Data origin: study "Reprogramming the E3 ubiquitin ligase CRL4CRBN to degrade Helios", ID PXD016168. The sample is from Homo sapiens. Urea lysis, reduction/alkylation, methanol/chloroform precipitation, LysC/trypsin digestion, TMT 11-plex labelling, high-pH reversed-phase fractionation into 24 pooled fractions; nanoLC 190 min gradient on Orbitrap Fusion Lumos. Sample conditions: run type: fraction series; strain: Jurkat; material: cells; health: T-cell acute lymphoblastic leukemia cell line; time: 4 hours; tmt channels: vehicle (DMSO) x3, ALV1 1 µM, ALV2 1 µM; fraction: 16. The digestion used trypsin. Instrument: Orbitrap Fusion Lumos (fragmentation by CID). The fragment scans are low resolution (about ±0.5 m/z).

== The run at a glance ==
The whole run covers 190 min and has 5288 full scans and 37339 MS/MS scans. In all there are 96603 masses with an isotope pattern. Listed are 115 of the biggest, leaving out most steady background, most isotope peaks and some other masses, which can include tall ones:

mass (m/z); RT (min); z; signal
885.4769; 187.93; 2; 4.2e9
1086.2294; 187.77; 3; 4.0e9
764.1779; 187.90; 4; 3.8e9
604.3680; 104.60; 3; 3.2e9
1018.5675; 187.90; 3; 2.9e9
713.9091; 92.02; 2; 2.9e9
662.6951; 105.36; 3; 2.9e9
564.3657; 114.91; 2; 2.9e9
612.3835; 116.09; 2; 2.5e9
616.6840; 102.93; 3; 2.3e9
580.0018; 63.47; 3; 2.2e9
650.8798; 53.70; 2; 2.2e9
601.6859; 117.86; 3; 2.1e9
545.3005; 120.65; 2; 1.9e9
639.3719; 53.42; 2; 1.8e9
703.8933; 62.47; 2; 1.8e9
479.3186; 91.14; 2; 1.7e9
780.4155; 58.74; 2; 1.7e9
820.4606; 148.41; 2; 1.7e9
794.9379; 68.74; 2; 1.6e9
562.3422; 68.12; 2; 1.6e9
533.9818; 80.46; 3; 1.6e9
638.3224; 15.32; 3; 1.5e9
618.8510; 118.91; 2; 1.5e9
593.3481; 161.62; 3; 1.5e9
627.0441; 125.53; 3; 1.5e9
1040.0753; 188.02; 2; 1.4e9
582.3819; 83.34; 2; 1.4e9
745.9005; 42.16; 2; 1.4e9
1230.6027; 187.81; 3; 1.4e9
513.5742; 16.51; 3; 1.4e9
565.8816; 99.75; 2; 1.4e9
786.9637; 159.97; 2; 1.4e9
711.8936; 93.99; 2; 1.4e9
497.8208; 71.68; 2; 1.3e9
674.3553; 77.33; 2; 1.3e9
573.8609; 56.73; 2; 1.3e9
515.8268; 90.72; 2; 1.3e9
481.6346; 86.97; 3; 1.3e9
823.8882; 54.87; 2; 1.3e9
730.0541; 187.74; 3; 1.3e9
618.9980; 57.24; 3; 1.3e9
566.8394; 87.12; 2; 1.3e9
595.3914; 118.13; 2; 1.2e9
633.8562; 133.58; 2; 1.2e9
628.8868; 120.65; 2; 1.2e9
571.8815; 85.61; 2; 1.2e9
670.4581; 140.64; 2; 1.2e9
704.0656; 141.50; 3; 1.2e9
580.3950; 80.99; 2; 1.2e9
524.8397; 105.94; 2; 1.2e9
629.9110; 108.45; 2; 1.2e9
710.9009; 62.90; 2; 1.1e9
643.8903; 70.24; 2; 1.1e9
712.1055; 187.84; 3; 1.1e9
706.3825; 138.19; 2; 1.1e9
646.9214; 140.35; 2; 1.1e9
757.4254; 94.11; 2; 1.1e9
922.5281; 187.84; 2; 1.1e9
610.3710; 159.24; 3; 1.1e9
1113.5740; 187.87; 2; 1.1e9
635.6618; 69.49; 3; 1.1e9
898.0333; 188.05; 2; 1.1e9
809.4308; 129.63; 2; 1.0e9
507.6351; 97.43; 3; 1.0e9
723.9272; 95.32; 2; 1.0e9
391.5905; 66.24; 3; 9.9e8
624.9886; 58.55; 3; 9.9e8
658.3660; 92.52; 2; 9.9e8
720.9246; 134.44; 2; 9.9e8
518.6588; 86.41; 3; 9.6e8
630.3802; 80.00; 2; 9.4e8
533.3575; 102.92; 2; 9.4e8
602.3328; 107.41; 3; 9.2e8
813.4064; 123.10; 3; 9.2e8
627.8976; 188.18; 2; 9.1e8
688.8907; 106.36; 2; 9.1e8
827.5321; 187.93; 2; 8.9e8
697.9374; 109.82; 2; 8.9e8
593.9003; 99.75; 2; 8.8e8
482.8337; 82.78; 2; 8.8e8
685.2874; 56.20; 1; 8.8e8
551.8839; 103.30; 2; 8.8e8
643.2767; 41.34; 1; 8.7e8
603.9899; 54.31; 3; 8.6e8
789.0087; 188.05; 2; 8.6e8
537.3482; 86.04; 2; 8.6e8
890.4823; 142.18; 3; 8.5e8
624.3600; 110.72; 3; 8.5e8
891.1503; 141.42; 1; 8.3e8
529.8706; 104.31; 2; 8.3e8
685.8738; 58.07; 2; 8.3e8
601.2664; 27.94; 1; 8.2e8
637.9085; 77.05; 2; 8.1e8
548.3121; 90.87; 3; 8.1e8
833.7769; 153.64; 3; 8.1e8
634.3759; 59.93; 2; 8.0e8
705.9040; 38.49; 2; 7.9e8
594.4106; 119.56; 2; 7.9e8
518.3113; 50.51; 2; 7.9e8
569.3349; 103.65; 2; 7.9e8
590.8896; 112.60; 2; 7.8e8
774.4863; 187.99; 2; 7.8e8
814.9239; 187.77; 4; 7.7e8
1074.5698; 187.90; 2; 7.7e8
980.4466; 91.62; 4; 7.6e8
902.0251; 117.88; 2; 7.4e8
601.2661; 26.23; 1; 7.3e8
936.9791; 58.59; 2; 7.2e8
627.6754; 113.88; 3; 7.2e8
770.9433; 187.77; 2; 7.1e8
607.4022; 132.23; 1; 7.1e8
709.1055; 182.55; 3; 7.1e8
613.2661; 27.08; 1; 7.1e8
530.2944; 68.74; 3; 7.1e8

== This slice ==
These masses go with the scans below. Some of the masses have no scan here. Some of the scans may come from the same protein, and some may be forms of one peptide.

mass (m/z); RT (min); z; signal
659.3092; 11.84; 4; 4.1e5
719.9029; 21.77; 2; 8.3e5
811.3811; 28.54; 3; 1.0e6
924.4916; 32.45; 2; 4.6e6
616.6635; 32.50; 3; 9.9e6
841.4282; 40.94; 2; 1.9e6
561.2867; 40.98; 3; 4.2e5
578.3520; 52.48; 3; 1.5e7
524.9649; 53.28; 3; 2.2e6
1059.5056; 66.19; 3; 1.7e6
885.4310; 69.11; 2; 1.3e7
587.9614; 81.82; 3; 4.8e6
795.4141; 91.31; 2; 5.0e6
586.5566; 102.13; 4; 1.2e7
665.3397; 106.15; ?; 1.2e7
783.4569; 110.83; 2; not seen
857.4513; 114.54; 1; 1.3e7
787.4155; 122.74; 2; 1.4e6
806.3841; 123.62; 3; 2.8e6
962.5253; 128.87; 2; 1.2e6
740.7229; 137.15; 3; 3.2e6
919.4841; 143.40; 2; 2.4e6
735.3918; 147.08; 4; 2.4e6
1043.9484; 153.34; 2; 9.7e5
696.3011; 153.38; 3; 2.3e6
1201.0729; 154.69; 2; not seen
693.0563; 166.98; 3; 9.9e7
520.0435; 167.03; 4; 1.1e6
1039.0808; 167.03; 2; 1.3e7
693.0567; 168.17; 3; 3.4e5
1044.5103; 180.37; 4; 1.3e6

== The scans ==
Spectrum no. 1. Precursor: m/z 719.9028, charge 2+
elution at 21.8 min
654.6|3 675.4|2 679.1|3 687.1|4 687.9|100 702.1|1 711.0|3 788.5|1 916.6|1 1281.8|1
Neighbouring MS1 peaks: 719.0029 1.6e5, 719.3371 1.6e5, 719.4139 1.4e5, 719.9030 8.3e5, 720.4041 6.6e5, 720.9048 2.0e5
Proposed peptides:
#1 (tmt)-TSQEIQM(ox)K(tmt) (45%)
#2 (tmt)-TSQELQM(ox)K(tmt) (45%)
These differ only by I and L, which have the same mass.
Source protein: Phosphatidylinositol 3-kinase regulatory subunit alpha (PIK3R1, P27986) (or a close relative)
Peak assignments for the first candidate:
675.4: b4
788.5: b5
916.6: b6
711.0: parent-H2O²⁺

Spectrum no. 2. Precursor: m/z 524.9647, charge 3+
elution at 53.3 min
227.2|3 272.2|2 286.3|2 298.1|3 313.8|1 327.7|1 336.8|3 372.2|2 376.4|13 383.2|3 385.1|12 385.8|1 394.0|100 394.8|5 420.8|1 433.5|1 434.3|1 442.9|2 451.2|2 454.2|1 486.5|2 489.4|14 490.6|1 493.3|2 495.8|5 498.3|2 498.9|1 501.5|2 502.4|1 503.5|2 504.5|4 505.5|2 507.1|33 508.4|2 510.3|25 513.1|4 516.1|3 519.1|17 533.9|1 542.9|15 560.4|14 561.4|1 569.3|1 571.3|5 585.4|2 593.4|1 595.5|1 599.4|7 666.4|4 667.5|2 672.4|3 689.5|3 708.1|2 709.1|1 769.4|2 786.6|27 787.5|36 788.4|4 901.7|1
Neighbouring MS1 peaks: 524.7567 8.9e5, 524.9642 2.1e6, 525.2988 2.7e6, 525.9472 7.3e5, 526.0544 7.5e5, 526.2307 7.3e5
Proposed peptides:
#1 (tmt)-GFHTDPEALK(tmt) (99%)
Source protein: Protein LIAT1 (LIAT1, Q6ZQX7)
Peak assignments:
376.4: y1
489.4: y2
560.4: y3
689.5: y4
786.6: y5
394.0: y5²⁺
571.3: b3
336.8: b4²⁺
787.5: b5
507.1: b7²⁺
542.9: b8²⁺
599.4: b9²⁺
498.3: b7-H2O²⁺
385.1: y5-H2O²⁺ or b5-H2O²⁺
519.1: parent-H2O³⁺
490.6: y2+i
561.4: y3+i
788.4: b5+i

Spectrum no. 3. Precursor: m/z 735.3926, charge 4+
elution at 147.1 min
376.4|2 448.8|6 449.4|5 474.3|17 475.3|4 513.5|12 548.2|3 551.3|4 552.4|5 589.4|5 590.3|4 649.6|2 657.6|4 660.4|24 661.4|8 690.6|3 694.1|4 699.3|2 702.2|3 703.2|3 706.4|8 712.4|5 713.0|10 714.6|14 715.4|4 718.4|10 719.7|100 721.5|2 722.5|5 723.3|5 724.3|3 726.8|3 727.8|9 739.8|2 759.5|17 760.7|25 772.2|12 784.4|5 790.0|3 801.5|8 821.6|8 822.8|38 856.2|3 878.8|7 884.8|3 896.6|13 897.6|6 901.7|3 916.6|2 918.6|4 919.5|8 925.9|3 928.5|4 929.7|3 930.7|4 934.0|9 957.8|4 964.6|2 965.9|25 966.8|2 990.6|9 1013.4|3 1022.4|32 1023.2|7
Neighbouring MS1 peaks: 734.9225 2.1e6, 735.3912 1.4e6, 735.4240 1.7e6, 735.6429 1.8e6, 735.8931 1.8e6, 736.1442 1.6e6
Proposed peptides:
#1 (tmt)-VQAERPDTM(ox)LGVVC(cam)GALHVADVSLR (99%)
Source protein: Acetyl-CoA carboxylase 1 (ACACA, Q13085)
Peak assignments:
474.3: y4
589.4: y5
660.4: y6
759.5: y7
896.6: y8
649.6: y12²⁺
657.6: b4
513.5: b7²⁺
772.2: b12²⁺
821.6: b13²⁺
965.9: b16²⁺
1022.4: b17²⁺
727.8: b18³⁺
760.7: b19³⁺
822.8: b21³⁺
475.3: y4+i
661.4: y6+i
897.6: y8+i

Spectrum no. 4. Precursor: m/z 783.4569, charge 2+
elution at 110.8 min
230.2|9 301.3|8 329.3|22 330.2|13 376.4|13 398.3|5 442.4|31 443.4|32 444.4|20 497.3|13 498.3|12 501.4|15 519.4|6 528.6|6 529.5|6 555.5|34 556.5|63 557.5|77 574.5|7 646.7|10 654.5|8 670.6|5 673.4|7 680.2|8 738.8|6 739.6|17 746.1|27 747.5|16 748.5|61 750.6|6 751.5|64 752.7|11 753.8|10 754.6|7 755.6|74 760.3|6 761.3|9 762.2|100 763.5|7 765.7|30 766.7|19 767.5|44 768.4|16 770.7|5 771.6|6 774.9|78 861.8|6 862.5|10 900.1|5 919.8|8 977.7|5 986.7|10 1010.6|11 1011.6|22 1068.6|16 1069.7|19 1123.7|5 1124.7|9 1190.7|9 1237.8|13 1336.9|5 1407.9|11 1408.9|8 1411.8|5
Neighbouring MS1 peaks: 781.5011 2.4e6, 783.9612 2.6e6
Proposed peptides:
#1 (tmt)-VLFDN(deam)TGRGK(tmt) (70%)
#2 other (30%)
Source protein: AP-1 complex subunit mu-1 (AP1M1, Q9BXS5), if the peptide is right
Peak assignments:
376.4: y1
747.5: y5
862.5: y6
1124.7: y8
1237.8: y9
329.3: b1
442.4: b2
1190.7: b9
301.3: a1
774.9: parent-H2O²⁺

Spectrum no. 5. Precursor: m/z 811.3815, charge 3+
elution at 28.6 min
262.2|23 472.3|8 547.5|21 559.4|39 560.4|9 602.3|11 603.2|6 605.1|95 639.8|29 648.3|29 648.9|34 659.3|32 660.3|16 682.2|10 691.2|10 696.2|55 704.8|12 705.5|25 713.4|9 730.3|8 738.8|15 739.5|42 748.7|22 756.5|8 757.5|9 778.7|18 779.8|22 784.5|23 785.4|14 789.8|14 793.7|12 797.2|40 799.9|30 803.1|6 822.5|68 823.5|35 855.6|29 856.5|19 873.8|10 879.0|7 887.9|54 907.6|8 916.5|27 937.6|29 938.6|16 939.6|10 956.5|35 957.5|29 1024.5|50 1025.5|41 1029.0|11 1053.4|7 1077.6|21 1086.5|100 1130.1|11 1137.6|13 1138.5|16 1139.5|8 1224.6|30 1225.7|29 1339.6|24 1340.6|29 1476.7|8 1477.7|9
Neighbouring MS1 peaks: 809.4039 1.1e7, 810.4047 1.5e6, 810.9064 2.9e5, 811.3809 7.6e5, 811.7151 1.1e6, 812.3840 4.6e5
Proposed peptides:
#1 (tmt)-GNASPGAATHDSLSDYGPQDSR (99%)
Source protein: Transcription factor 20 (TCF20, Q9UGU0)
Peak assignments:
262.2: y2
602.3: y5
659.3: y6
822.5: y7
1024.5: y9
1137.6: y10
1224.6: y11
1339.6: y12
1476.7: y13
738.8: y13²⁺
789.8: y14²⁺
472.3: b3
559.4: b4
713.4: b6
784.5: b7
855.6: b8
956.5: b9
547.5: b10²⁺
605.1: b11²⁺
648.3: b12²⁺
704.8: b13²⁺
748.7: b14²⁺
887.9: b16²⁺
1086.5: b20²⁺
696.2: b13-H2O²⁺
797.2: b15-H2O²⁺
756.5: a7
937.6: y18²⁺ or y8
560.4: b4+i
660.3: y6+i
785.4: b7+i
823.5: y7+i
856.5: b8+i
1025.5: y9+i
1225.7: y11+i

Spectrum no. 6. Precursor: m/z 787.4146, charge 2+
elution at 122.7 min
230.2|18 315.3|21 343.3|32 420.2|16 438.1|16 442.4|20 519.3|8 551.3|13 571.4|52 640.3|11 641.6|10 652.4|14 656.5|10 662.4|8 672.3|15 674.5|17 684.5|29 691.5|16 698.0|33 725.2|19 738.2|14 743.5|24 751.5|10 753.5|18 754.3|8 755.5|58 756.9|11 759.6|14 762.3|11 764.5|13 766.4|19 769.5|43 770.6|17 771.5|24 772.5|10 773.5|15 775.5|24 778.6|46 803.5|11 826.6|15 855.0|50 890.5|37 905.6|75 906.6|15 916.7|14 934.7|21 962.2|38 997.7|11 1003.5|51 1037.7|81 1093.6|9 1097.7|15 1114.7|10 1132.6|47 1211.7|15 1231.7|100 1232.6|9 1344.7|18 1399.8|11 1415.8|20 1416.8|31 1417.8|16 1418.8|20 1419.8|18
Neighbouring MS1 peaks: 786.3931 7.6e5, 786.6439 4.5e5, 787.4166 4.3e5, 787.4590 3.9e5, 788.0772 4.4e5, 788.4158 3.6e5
Proposed peptides:
#1 (tmt)-IVEISYYNMGR (99%)
Source protein: Brefeldin A-inhibited guanine nucleotide-exchange protein 1 (ARFGEF1, Q9Y6D6)
Peak assignments:
640.3: y5
803.5: y6
890.5: y7
1003.5: y8
1132.6: y9
1231.7: y10
343.3: b1
442.4: b2
571.4: b3
684.5: b4
771.5: b5
934.7: b6
1097.7: b7
1211.7: b8
1399.8: b10
753.5: b5-H2O
916.7: b6-H2O
315.3: a1
656.5: a4
778.6: parent-H2O²⁺
754.3: b5-H2O+i
772.5: b5+i
1232.6: y10+i

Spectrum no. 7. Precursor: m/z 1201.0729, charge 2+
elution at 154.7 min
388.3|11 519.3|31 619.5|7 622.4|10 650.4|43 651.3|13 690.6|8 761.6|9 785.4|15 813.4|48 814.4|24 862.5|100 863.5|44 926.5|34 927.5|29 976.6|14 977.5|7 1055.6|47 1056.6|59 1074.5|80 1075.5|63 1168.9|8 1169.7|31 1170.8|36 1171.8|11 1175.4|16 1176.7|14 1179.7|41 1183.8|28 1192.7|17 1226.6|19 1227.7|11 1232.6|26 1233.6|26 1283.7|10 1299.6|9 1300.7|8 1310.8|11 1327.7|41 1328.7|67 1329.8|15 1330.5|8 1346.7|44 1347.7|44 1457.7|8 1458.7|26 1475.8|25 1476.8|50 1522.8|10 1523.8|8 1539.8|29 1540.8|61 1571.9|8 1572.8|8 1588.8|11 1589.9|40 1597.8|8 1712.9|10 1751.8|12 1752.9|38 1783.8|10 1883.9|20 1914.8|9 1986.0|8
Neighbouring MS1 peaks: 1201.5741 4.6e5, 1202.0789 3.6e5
Proposed peptides:
#1 (tmt)-ASMMYLENGTPDTAAMALER (99%)
Source protein: Gamma-soluble NSF attachment protein (NAPG, Q99747)
Peak assignments:
619.5: y5
690.6: y6
761.6: y7
862.5: y8
977.5: y9
1074.5: y10
1232.6: y12
1346.7: y13
1475.8: y14
1588.8: y15
1751.8: y16
388.3: b2
519.3: b3
650.4: b4
813.4: b5
926.5: b6
1055.6: b7
1169.7: b8
1226.6: b9
1327.7: b10
1539.8: b12
1457.7: y14-H2O
1458.7: y14-NH3
1571.9: y15-NH3
1522.8: b12-NH3
622.4: a4
785.4: a5
651.3: b4+i
814.4: b5+i
863.5: y8+i
1075.5: y10+i
1227.7: b9+i
1347.7: y13+i
1523.8: b12-NH3+i
1572.8: y15-NH3+i

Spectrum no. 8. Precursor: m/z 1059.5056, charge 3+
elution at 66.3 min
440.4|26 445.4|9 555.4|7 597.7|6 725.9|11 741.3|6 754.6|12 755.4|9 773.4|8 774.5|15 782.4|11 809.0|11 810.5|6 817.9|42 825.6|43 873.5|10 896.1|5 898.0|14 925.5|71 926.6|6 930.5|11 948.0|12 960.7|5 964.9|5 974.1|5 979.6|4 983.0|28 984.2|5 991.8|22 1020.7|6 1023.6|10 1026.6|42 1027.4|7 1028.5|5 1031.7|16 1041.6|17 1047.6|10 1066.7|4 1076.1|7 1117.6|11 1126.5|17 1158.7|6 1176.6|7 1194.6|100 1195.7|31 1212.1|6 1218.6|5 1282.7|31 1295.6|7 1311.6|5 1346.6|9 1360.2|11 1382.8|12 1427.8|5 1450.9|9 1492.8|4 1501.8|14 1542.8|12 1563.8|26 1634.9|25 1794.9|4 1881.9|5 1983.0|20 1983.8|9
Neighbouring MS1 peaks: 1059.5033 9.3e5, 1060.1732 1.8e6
Proposed peptides:
#1 (tmt)-AGSPPDAPGSESPALAC(cam)STPATPSGEDPPAR (99%)
Source protein: Phosphatidylinositol polyphosphate 5-phosphatase type IV (INPP5E, Q9NRR6)
Peak assignments:
440.4: y4
555.4: y5
741.3: y7
925.5: y9
1026.6: y10
1194.6: y12
1295.6: y13
1382.8: y14
1542.8: y15
948.0: y19²⁺
991.8: y20²⁺
1212.1: y25²⁺
445.4: b3
754.6: b6
825.6: b7
979.6: b9
1066.7: b10
1282.7: b12
1450.9: b14
725.9: b14²⁺
1563.8: b15
782.4: b15²⁺
1634.9: b16
817.9: b16²⁺
1794.9: b17
898.0: b17²⁺
1881.9: b18
1983.0: b19
1076.1: b21²⁺
1126.5: b22²⁺
1218.6: b24²⁺
1311.6: b26²⁺
1501.8: b30²⁺
810.5: y8-H2O
773.4: b15-H2O²⁺
809.0: b16-H2O²⁺
1031.7: b20-H2O²⁺
1117.6: b22-H2O²⁺
1360.2: b27-H2O²⁺
1492.8: b30-H2O²⁺
926.6: y9+i
1027.4: y10+i
1983.8: b19+i

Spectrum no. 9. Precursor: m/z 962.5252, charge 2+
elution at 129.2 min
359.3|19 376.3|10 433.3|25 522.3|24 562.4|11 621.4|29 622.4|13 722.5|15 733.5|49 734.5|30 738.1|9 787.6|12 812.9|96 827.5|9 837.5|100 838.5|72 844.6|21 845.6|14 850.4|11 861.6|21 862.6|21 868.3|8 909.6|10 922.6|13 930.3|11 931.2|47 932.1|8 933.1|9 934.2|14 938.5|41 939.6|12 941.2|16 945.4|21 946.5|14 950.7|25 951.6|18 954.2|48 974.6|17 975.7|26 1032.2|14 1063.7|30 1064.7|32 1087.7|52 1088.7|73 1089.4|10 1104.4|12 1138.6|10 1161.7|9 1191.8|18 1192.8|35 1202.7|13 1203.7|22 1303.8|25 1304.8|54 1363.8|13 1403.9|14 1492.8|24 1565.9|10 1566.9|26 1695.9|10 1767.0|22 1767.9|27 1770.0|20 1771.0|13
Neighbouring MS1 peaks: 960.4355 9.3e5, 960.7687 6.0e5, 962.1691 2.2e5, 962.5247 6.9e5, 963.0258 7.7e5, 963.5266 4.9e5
Proposed peptides:
#1 (tmt)-EYVTDLLQGNEGK(tmt) (99%)
Source protein: Activating signal cointegrator 1 (TRIP4, Q15650)
Peak assignments:
376.3: y1
433.3: y2
562.4: y3
733.5: y5
861.6: y6
974.6: y7
1087.7: y8
1202.7: y9
1303.8: y10
1565.9: y12
359.3: b1
522.3: b2
621.4: b3
722.5: b4
837.5: b5
950.7: b6
1063.7: b7
1191.8: b8
844.6: y6-NH3
922.6: a6
622.4: b3+i
734.5: y5+i
845.6: y6-NH3+i
951.6: b6+i

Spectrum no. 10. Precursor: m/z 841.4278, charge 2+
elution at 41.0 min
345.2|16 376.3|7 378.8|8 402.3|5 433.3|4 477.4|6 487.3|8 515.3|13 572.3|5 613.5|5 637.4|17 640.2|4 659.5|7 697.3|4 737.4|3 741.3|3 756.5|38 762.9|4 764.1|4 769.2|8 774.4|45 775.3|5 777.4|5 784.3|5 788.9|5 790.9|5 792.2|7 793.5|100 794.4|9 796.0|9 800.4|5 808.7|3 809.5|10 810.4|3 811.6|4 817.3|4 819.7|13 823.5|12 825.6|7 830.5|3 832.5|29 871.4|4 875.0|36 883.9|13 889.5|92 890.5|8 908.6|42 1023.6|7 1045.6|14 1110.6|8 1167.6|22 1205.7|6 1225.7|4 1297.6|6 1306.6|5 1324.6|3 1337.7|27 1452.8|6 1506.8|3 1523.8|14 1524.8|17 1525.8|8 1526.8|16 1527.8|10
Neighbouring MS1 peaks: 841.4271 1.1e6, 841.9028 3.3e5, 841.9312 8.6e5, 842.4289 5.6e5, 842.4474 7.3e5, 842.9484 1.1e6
Proposed peptides:
#1 (tmt)-DGLGSDDGVC(cam)TK(tmt) (99%)
Source protein: Zinc finger protein 543 (ZNF543, Q08ER8)
Peak assignments:
376.3: y1
477.4: y2
637.4: y3
793.5: y5
908.6: y6
1023.6: y7
1110.6: y8
1167.6: y9
1337.7: y11
345.2: b1
402.3: b2
515.3: b3
572.3: b4
659.5: b5
774.4: b6
889.5: b7
1045.6: b9
1306.6: b11
871.4: b7-H2O
487.3: a3
832.5: parent-H2O²⁺
775.3: b6+i
794.4: y5+i
890.5: b7+i

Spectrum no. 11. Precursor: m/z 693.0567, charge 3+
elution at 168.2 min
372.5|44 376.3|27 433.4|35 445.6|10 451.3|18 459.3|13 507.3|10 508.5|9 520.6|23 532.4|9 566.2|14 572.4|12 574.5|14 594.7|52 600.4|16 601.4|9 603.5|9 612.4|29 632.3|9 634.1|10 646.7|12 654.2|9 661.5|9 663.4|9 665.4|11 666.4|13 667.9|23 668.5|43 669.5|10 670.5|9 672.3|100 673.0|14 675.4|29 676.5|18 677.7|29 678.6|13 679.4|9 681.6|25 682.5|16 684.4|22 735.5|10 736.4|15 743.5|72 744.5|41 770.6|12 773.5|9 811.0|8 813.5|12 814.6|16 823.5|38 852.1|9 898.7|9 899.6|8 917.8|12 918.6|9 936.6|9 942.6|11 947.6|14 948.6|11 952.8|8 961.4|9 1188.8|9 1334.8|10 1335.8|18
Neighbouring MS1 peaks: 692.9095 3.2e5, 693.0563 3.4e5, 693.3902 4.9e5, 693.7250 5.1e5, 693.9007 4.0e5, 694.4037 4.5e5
Proposed peptides:
#1 (tmt)-DGVVTIGC(cam)VGFPNVGK(tmt) (99%)
Source protein: Guanine nucleotide-binding protein-like 1 (GNL1, P36915)
Peak assignments:
376.3: y1
433.4: y2
532.4: y3
743.5: y5
372.5: y5²⁺
947.6: y7
632.3: y10²⁺
600.4: b4
814.6: b6
594.7: b10²⁺
1334.8: b11
667.9: b11²⁺
773.5: b13²⁺
507.3: b8-H2O²⁺
572.4: a4
744.5: y5+i

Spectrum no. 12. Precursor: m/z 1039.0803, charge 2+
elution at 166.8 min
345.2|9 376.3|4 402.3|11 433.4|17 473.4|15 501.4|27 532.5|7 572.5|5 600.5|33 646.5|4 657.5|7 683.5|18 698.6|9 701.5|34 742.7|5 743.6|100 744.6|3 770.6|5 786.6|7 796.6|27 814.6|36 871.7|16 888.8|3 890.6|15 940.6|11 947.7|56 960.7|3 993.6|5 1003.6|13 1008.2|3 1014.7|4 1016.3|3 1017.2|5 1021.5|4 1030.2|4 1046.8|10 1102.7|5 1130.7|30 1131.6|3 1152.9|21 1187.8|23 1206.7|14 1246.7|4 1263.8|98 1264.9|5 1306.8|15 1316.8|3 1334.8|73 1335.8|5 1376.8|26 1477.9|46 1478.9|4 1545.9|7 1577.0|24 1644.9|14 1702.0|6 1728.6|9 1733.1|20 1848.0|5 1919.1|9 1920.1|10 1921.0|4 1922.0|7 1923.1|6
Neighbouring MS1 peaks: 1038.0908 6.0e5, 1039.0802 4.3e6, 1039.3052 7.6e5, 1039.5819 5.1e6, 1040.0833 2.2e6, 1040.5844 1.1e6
The same neutral mass as scan 11, at another charge. Shared peaks include scan 11's b4, b6, b11, y1, y2, y3, y5 and y7.
Proposed peptides:
#1 (tmt)-DGVVTIGC(cam)VGFPNVGK(tmt) (99%)
Source protein: Guanine nucleotide-binding protein-like 1 (GNL1, P36915)
Peak assignments:
376.3: y1
433.4: y2
532.5: y3
646.5: y4
743.6: y5
890.6: y6
947.7: y7
1046.8: y8
1206.7: y9
1263.8: y10
1376.8: y11
1477.9: y12
1577.0: y13
1733.1: y15
345.2: b1
402.3: b2
501.4: b3
600.5: b4
701.5: b5
814.6: b6
871.7: b7
1130.7: b9
1187.8: b10
1334.8: b11
1545.9: b13
1644.9: b14
1702.0: b15
1246.7: y10-NH3
683.5: b5-H2O
796.6: b6-H2O
1316.8: b11-H2O
473.4: a3
572.5: a4
786.6: a6
1003.6: a8
1102.7: a9
1306.8: a11
1030.2: parent-H2O²⁺
744.6: y5+i
1131.6: b9+i
1264.9: y10+i
1335.8: b11+i
1478.9: y12+i

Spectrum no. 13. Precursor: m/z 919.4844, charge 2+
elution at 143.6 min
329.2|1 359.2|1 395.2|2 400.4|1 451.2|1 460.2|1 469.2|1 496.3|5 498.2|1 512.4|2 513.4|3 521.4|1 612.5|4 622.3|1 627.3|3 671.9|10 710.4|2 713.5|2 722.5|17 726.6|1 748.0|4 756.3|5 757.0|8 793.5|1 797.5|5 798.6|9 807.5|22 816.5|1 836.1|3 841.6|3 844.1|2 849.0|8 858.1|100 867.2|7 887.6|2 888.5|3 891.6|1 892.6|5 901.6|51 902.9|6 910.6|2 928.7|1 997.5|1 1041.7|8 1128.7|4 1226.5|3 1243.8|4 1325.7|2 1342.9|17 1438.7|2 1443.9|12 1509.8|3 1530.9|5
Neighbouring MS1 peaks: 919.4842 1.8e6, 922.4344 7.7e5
Proposed peptides:
#1 (tmt)-VALVNDSLSDVTSTTS (99%)
Source protein: Zinc finger CCCH-type antiviral protein 1 (ZC3HAV1, Q7Z2W4)
Peak assignments:
395.2: y4
496.3: y5
710.4: y7
797.5: y8
1226.5: y12
1509.8: y15
400.4: b2
513.4: b3
612.5: b4
726.6: b5
841.6: b6
1041.7: b8
1128.7: b9
1243.8: b10
1342.9: b11
1443.9: b12
1530.9: b13
892.6: y9-H2O

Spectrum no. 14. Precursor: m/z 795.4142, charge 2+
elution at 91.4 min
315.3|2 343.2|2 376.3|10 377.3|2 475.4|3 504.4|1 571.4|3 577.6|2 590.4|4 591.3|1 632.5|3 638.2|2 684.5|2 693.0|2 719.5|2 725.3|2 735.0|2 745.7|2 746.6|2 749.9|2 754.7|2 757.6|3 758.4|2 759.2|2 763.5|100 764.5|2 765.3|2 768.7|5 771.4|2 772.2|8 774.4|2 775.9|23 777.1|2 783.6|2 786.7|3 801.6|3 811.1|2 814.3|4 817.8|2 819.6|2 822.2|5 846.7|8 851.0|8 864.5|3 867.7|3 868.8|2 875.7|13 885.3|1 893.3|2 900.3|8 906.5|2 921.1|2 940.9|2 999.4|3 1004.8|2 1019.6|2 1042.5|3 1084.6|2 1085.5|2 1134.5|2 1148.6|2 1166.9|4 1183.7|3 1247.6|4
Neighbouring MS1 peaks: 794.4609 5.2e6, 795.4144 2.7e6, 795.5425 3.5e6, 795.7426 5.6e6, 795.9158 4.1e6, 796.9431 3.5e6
Compared with scan 6, this peptide measures about 16.00 Da heavier. The peaks in common include scan 6's b3 and b4. Moved by the same mass: that scan's y10 to 1247.6.
Proposed peptides:
#1 (tmt)-IVEISYYNM(ox)GR (90%)
Source protein: Brefeldin A-inhibited guanine nucleotide-exchange protein 1 (ARFGEF1, Q9Y6D6)
Peak assignments:
1247.6: y10
571.4: b3
684.5: b4
1183.7: a8

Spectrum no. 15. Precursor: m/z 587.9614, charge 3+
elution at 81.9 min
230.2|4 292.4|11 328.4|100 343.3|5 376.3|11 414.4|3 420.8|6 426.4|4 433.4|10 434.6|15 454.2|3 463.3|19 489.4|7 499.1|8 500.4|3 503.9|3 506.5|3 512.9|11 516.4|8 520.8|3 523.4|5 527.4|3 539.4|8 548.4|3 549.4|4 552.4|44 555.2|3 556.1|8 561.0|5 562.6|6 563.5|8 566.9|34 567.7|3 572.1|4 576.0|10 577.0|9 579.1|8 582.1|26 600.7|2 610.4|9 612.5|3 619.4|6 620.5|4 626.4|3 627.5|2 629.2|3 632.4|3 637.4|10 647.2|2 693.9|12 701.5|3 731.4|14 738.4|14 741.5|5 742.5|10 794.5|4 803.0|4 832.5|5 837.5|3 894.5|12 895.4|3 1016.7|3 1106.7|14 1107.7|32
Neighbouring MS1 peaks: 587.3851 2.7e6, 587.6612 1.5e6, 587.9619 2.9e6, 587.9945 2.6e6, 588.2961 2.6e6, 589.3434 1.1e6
Proposed peptides: none found

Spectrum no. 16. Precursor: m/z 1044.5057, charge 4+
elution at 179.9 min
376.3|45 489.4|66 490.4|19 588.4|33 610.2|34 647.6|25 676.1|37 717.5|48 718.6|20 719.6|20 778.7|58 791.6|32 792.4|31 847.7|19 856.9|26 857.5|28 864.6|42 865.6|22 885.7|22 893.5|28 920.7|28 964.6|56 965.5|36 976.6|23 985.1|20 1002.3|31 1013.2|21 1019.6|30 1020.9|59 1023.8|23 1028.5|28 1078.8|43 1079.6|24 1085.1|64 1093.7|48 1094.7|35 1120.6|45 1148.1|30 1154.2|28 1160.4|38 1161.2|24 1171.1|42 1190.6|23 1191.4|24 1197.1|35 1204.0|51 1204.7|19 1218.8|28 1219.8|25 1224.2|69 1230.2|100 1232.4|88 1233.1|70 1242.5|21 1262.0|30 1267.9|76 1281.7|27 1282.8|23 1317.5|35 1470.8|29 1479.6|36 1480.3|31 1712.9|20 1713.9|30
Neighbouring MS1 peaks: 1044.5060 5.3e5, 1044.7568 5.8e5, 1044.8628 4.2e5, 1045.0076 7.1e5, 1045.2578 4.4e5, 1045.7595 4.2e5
Proposed peptides:
#1 (tmt)-YGSLNSLESTSSSGIGSYSTQM(ox)SGTDNPEQFEVLK(tmt) (90%)
Source protein: Brefeldin A-inhibited guanine nucleotide-exchange protein 1 (ARFGEF1, Q9Y6D6)
Peak assignments:
376.3: y1
489.4: y2
588.4: y3
717.5: y4
864.6: y5
1218.8: y8
1078.8: y17²⁺
1160.4: y18²⁺
1204.0: y19²⁺
1232.4: y20²⁺
1317.5: y22²⁺
964.6: b7
1093.7: b8
1281.7: b10
1712.9: b15
1242.5: b22²⁺
1479.6: b27²⁺
1233.1: b22-H2O²⁺
490.4: y2+i
718.6: y4+i
865.6: y5+i
965.5: b7+i
1094.7: b8+i
1219.8: y8+i
1282.8: b10+i

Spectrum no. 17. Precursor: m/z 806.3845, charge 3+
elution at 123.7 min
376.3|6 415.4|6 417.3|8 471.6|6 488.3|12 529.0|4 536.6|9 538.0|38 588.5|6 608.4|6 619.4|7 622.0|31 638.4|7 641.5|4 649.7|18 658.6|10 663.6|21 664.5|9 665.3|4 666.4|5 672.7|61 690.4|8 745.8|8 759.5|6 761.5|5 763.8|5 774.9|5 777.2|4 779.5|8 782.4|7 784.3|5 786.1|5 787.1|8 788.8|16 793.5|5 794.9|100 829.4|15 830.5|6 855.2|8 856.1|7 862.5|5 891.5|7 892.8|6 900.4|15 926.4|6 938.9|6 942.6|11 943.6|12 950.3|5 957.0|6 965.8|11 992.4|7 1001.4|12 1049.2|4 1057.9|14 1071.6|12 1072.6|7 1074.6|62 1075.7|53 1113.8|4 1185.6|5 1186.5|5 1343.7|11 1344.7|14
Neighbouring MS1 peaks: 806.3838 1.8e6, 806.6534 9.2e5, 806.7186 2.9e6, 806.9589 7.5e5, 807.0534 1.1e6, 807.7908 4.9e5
Relative to scan 7, the neutral mass is about 16.00 Da heavier. The peaks in common include that scan's y5, y6, y7, y8 and y10. Moved by the same mass: scan 7's b4 to 666.4, b5 to 829.4, b6 to 942.6, b7 to 1071.6, b8 to 1185.6.
Proposed peptides:
#1 (tmt)-ASM(ox)MYLENGTPDTAAMALER (50%)
#2 (tmt)-ASMM(ox)YLENGTPDTAAMALER (45%)
The peaks do not settle the modification site.
Source protein: Gamma-soluble NSF attachment protein (NAPG, Q99747)
Peak assignments for the first candidate:
417.3: y3
488.3: y4
619.4: y5
690.4: y6
761.5: y7
862.5: y8
1074.6: y10
538.0: y10²⁺
588.5: y11²⁺
794.9: y15²⁺
666.4: b4
829.4: b5
942.6: b6
1071.6: b7
536.6: b7²⁺
1185.6: b8
622.0: b9²⁺
1343.7: b10
672.7: b10²⁺
900.4: b15²⁺
965.8: b16²⁺
1001.4: b17²⁺
1057.9: b18²⁺
663.6: b10-H2O²⁺
638.4: a4
830.5: b5+i
1072.6: b7+i
1075.7: y10+i
1186.5: b8+i

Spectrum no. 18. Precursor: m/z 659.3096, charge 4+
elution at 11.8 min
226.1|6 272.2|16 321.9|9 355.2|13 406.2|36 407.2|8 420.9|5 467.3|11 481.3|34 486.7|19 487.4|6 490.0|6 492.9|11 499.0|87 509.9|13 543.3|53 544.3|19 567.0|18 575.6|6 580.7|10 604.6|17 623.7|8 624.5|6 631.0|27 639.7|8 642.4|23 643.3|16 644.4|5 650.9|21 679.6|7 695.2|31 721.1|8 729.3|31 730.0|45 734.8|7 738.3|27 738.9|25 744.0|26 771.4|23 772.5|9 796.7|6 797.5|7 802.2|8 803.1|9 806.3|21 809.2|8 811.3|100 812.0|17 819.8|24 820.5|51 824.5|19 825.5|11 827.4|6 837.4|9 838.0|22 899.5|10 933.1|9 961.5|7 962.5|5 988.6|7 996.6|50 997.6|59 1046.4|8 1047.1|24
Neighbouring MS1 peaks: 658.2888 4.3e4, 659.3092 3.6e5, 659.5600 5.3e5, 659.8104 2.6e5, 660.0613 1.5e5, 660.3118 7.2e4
Proposed peptides:
#1 (tmt)-EQSSYHGNQQSYPQEVHGSSR (99%)
Source protein: Transcription factor 20 (TCF20, Q9UGU0)
Peak assignments:
406.2: y4
543.3: y5
272.2: y5²⁺
642.4: y6
321.9: y6²⁺
771.4: y7
899.5: y8
996.6: y9
499.0: y9²⁺
580.7: y10²⁺
623.7: y11²⁺
809.2: y14²⁺
837.4: y15²⁺
604.6: y16³⁺
487.4: b2
824.5: b5
961.5: b6
481.3: b6²⁺
509.9: b7²⁺
567.0: b8²⁺
631.0: b9²⁺
695.2: b10²⁺
738.3: b11²⁺
819.8: b12²⁺
1046.4: b16²⁺
407.2: y4+i
544.3: y5+i
772.5: y7+i
825.5: b5+i
962.5: b6+i

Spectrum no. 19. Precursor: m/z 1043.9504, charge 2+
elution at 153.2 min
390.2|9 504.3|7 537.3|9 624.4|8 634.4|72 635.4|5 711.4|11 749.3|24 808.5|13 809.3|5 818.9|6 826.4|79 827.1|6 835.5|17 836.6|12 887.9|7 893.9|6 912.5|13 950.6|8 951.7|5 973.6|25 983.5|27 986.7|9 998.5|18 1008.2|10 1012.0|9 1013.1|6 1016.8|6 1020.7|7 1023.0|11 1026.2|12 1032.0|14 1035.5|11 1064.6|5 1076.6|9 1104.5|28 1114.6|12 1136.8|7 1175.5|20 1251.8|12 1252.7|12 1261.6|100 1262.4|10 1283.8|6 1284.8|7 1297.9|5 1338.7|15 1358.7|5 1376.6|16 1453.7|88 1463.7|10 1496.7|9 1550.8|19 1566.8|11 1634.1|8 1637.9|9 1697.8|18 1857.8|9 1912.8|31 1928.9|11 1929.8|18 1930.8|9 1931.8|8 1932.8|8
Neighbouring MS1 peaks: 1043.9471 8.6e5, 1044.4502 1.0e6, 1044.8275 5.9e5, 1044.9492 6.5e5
Proposed peptides:
#1 (tmt)-C(cam)FSSDFMAYDIAC(cam)DR (99%)
Source protein: Attractin (ATRN, O75882)
Peak assignments:
634.4: y5
749.3: y6
912.5: y7
983.5: y8
1114.6: y9
1261.6: y10
1376.6: y11
1463.7: y12
1550.8: y13
1697.8: y14
390.2: b1
537.3: b2
624.4: b3
711.4: b4
826.4: b5
973.6: b6
1104.5: b7
1175.5: b8
1338.7: b9
1453.7: b10
1566.8: b11
1637.9: b12
1912.8: b14
504.3: y4-NH3
1358.7: y11-H2O
808.5: b5-H2O
635.4: y5+i
809.3: b5-H2O+i

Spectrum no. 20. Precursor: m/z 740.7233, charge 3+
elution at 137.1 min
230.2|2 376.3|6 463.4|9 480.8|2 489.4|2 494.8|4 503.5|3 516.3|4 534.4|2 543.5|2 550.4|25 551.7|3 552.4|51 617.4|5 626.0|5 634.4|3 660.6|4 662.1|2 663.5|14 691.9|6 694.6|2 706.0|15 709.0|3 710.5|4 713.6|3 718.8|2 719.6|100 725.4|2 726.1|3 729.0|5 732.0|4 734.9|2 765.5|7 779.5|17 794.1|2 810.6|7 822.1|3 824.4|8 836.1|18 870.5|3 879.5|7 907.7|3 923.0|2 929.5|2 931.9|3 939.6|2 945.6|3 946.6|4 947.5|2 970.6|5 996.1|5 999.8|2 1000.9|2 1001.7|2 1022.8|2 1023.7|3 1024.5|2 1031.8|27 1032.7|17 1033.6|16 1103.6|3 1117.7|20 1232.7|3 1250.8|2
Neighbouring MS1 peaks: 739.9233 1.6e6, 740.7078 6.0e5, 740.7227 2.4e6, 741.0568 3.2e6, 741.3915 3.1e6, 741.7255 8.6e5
Proposed peptides:
#1 (tmt)-TFRPQEDFC(cam)FLSSK(tmt) (99%)
Source protein: Zinc finger CCCH-type antiviral protein 1 (ZC3HAV1, Q7Z2W4)
Peak assignments:
376.3: y1
463.4: y2
550.4: y3
663.5: y4
810.6: y5
1117.7: y7
945.6: y13²⁺
634.4: b3
494.8: b6²⁺
1103.6: b7
552.4: b7²⁺
1250.8: b8
626.0: b8²⁺
706.0: b9²⁺
779.5: b10²⁺
836.1: b11²⁺
879.5: b12²⁺
870.5: b12-H2O²⁺

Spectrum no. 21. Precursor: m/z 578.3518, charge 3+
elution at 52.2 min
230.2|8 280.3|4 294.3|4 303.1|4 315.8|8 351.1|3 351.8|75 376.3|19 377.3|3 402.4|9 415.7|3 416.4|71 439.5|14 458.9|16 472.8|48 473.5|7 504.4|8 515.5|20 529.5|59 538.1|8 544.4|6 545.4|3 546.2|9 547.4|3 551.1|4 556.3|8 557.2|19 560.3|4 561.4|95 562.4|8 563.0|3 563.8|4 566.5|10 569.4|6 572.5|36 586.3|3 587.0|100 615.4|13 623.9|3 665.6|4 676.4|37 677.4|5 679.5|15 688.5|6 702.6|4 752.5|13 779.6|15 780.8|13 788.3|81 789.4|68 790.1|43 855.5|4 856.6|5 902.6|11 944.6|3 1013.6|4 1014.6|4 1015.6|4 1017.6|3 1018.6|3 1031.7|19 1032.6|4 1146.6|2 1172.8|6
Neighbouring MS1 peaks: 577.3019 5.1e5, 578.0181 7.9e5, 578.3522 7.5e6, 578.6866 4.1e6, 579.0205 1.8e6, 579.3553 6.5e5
Proposed peptides:
#1 (tmt)-K(tmt)DEILDGQK(tmt) (99%)
Source protein: Activating signal cointegrator 1 (TRIP4, Q15650)
Peak assignments:
376.3: y1
504.4: y2
561.4: y3
676.4: y4
902.6: y6
1031.7: y7
1146.6: y8
294.3: b1²⁺
702.6: b2
351.8: b2²⁺
416.4: b3²⁺
944.6: b4
472.8: b4²⁺
529.5: b5²⁺
1172.8: b6
587.0: b6²⁺
615.4: b7²⁺
679.5: b8²⁺
544.4: y3-NH3
1013.6: y7-H2O
1014.6: y7-NH3
572.5: parent-H2O³⁺
377.3: y1+i
545.4: y3-NH3+i
562.4: y3+i
677.4: y4+i
1032.6: y7+i

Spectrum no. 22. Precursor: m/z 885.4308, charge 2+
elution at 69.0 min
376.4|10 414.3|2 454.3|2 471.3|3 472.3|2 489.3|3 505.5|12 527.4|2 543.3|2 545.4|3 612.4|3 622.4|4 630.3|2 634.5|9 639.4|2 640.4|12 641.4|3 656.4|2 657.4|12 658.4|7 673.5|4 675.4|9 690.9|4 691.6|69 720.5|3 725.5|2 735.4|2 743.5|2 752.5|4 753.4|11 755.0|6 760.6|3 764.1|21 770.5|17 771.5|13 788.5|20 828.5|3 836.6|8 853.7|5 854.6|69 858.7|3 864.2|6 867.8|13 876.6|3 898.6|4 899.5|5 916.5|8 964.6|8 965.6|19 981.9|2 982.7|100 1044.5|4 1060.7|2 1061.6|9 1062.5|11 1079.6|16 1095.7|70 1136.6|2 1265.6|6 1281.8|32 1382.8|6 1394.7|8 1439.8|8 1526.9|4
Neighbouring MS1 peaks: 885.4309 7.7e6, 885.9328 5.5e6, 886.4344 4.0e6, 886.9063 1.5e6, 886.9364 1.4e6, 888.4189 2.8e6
Proposed peptides:
#1 NESGTWIQYGEEK(tmt) (99%)
Source protein: Zinc finger CCCH-type antiviral protein 1 (ZC3HAV1, Q7Z2W4)
Peak assignments:
376.4: y1
505.5: y2
634.5: y3
691.6: y4
854.6: y5
982.7: y6
1095.7: y7
1281.8: y8
1382.8: y9
1439.8: y10
720.5: y10²⁺
1526.9: y11
764.1: y11²⁺
828.5: y12²⁺
489.3: b5
675.4: b6
788.5: b7
916.5: b8
1079.6: b9
1136.6: b10
1265.6: b11
1394.7: b12
673.5: y4-H2O
836.6: y5-H2O
964.6: y6-H2O
965.6: y6-NH3
471.3: b5-H2O
657.4: b6-H2O
770.5: b7-H2O
898.6: b8-H2O
899.5: b8-NH3
1061.6: b9-H2O
1062.5: b9-NH3
760.6: a7
876.6: parent-H2O²⁺

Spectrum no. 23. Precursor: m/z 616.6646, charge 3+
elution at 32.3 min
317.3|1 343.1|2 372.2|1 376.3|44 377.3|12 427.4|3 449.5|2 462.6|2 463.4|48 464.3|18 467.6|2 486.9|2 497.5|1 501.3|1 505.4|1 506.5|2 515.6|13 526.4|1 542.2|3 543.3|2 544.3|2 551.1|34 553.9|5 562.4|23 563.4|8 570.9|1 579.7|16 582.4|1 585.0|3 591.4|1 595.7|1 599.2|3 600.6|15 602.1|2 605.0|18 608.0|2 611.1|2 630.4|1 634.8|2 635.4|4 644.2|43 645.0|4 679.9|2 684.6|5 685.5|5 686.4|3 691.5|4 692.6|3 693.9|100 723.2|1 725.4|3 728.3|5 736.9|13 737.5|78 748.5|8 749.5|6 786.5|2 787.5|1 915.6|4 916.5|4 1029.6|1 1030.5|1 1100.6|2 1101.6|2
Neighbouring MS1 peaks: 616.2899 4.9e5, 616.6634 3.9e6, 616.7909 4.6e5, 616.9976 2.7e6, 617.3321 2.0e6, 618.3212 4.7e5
Proposed peptides:
#1 (tmt)-SPEAATEGGAGEVSK(tmt) (99%)
Source protein: Rho GTPase-activating protein 30 (ARHGAP30, Q7Z6I6)
Peak assignments:
376.3: y1
463.4: y2
562.4: y3
691.5: y4
748.5: y5
685.5: b5
915.6: b7
486.9: b8²⁺
1029.6: b9
515.6: b9²⁺
1100.6: b10
551.1: b10²⁺
579.7: b11²⁺
644.2: b12²⁺
736.9: b14²⁺
506.5: b9-H2O²⁺
377.3: y1+i
464.3: y2+i
563.4: y3+i
686.4: b5+i

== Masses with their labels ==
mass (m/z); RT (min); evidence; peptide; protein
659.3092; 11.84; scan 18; (tmt)-EQSSYHGNQQSYPQEVHGSSR; TCF20
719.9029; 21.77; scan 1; (tmt)-TSQEIQM(ox)K(tmt) (I or L uncertain); PIK3R1 (or a close relative)
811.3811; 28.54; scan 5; (tmt)-GNASPGAATHDSLSDYGPQDSR; TCF20
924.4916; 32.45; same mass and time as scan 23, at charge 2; (tmt)-SPEAATEGGAGEVSK(tmt); ARHGAP30
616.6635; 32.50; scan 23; (tmt)-SPEAATEGGAGEVSK(tmt); ARHGAP30
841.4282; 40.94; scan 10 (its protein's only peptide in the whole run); (tmt)-DGLGSDDGVC(cam)TK(tmt); ZNF543 (rests on one peptide)
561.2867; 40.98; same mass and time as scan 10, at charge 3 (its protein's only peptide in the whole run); (tmt)-DGLGSDDGVC(cam)TK(tmt); ZNF543 (rests on one peptide)
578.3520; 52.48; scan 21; (tmt)-K(tmt)DEILDGQK(tmt); TRIP4
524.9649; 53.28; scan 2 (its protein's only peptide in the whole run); (tmt)-GFHTDPEALK(tmt); LIAT1 (rests on one peptide)
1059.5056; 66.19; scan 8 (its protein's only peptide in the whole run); (tmt)-AGSPPDAPGSESPALAC(cam)STPATPSGEDPPAR; INPP5E (rests on one peptide)
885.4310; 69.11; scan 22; NESGTWIQYGEEK(tmt); ZC3HAV1
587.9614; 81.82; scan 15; not assigned; -
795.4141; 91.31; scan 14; (tmt)-IVEISYYNM(ox)GR; ARFGEF1
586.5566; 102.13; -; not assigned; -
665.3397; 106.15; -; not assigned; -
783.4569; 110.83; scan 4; (tmt)-VLFDN(deam)TGRGK(tmt) (uncertain); AP1M1, if the peptide is right
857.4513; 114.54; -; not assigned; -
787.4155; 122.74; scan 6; (tmt)-IVEISYYNMGR; ARFGEF1
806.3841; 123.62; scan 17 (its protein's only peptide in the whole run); (tmt)-ASM(ox)MYLENGTPDTAAMALER (site uncertain); NAPG (rests on one peptide)
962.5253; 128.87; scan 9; (tmt)-EYVTDLLQGNEGK(tmt); TRIP4
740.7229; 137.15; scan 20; (tmt)-TFRPQEDFC(cam)FLSSK(tmt); ZC3HAV1
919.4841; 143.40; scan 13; (tmt)-VALVNDSLSDVTSTTS; ZC3HAV1
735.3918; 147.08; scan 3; (tmt)-VQAERPDTM(ox)LGVVC(cam)GALHVADVSLR; ACACA
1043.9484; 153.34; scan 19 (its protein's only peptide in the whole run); (tmt)-C(cam)FSSDFMAYDIAC(cam)DR; ATRN (rests on one peptide)
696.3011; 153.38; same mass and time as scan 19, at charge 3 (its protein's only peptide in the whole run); (tmt)-C(cam)FSSDFMAYDIAC(cam)DR; ATRN (rests on one peptide)
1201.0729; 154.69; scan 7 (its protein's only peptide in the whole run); (tmt)-ASMMYLENGTPDTAAMALER; NAPG (rests on one peptide)
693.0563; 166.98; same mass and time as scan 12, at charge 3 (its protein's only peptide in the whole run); (tmt)-DGVVTIGC(cam)VGFPNVGK(tmt); GNL1 (rests on one peptide)
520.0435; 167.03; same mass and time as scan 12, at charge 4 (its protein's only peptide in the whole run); (tmt)-DGVVTIGC(cam)VGFPNVGK(tmt); GNL1 (rests on one peptide)
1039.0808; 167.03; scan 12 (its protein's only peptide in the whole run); (tmt)-DGVVTIGC(cam)VGFPNVGK(tmt); GNL1 (rests on one peptide)
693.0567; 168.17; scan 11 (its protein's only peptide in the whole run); (tmt)-DGVVTIGC(cam)VGFPNVGK(tmt); GNL1 (rests on one peptide)
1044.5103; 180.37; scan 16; (tmt)-YGSLNSLESTSSSGIGSYSTQM(ox)SGTDNPEQFEVLK(tmt); ARFGEF1

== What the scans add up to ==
- Scans 5 and 18: 2 peptides of Transcription factor 20 (TCF20, Q9UGU0). These scans cover residues 6-26 and 963-984 of its 1960 residues.
- Scans 6, 14 and 16: 2 peptides of Brefeldin A-inhibited guanine nucleotide-exchange protein 1 (ARFGEF1, Q9Y6D6). These scans cover residues 662-696 and 1169-1179 of its 1849 residues.
- Scans 9 and 21: 2 peptides of Activating signal cointegrator 1 (TRIP4, Q15650). These scans cover residues 47-59 and 89-97 of its 581 residues.
- Scans 13, 20 and 22: 3 peptides of Zinc finger CCCH-type antiviral protein 1 (ZC3HAV1, Q7Z2W4). These scans cover residues 486-501, 613-625 and 713-726 of its 902 residues.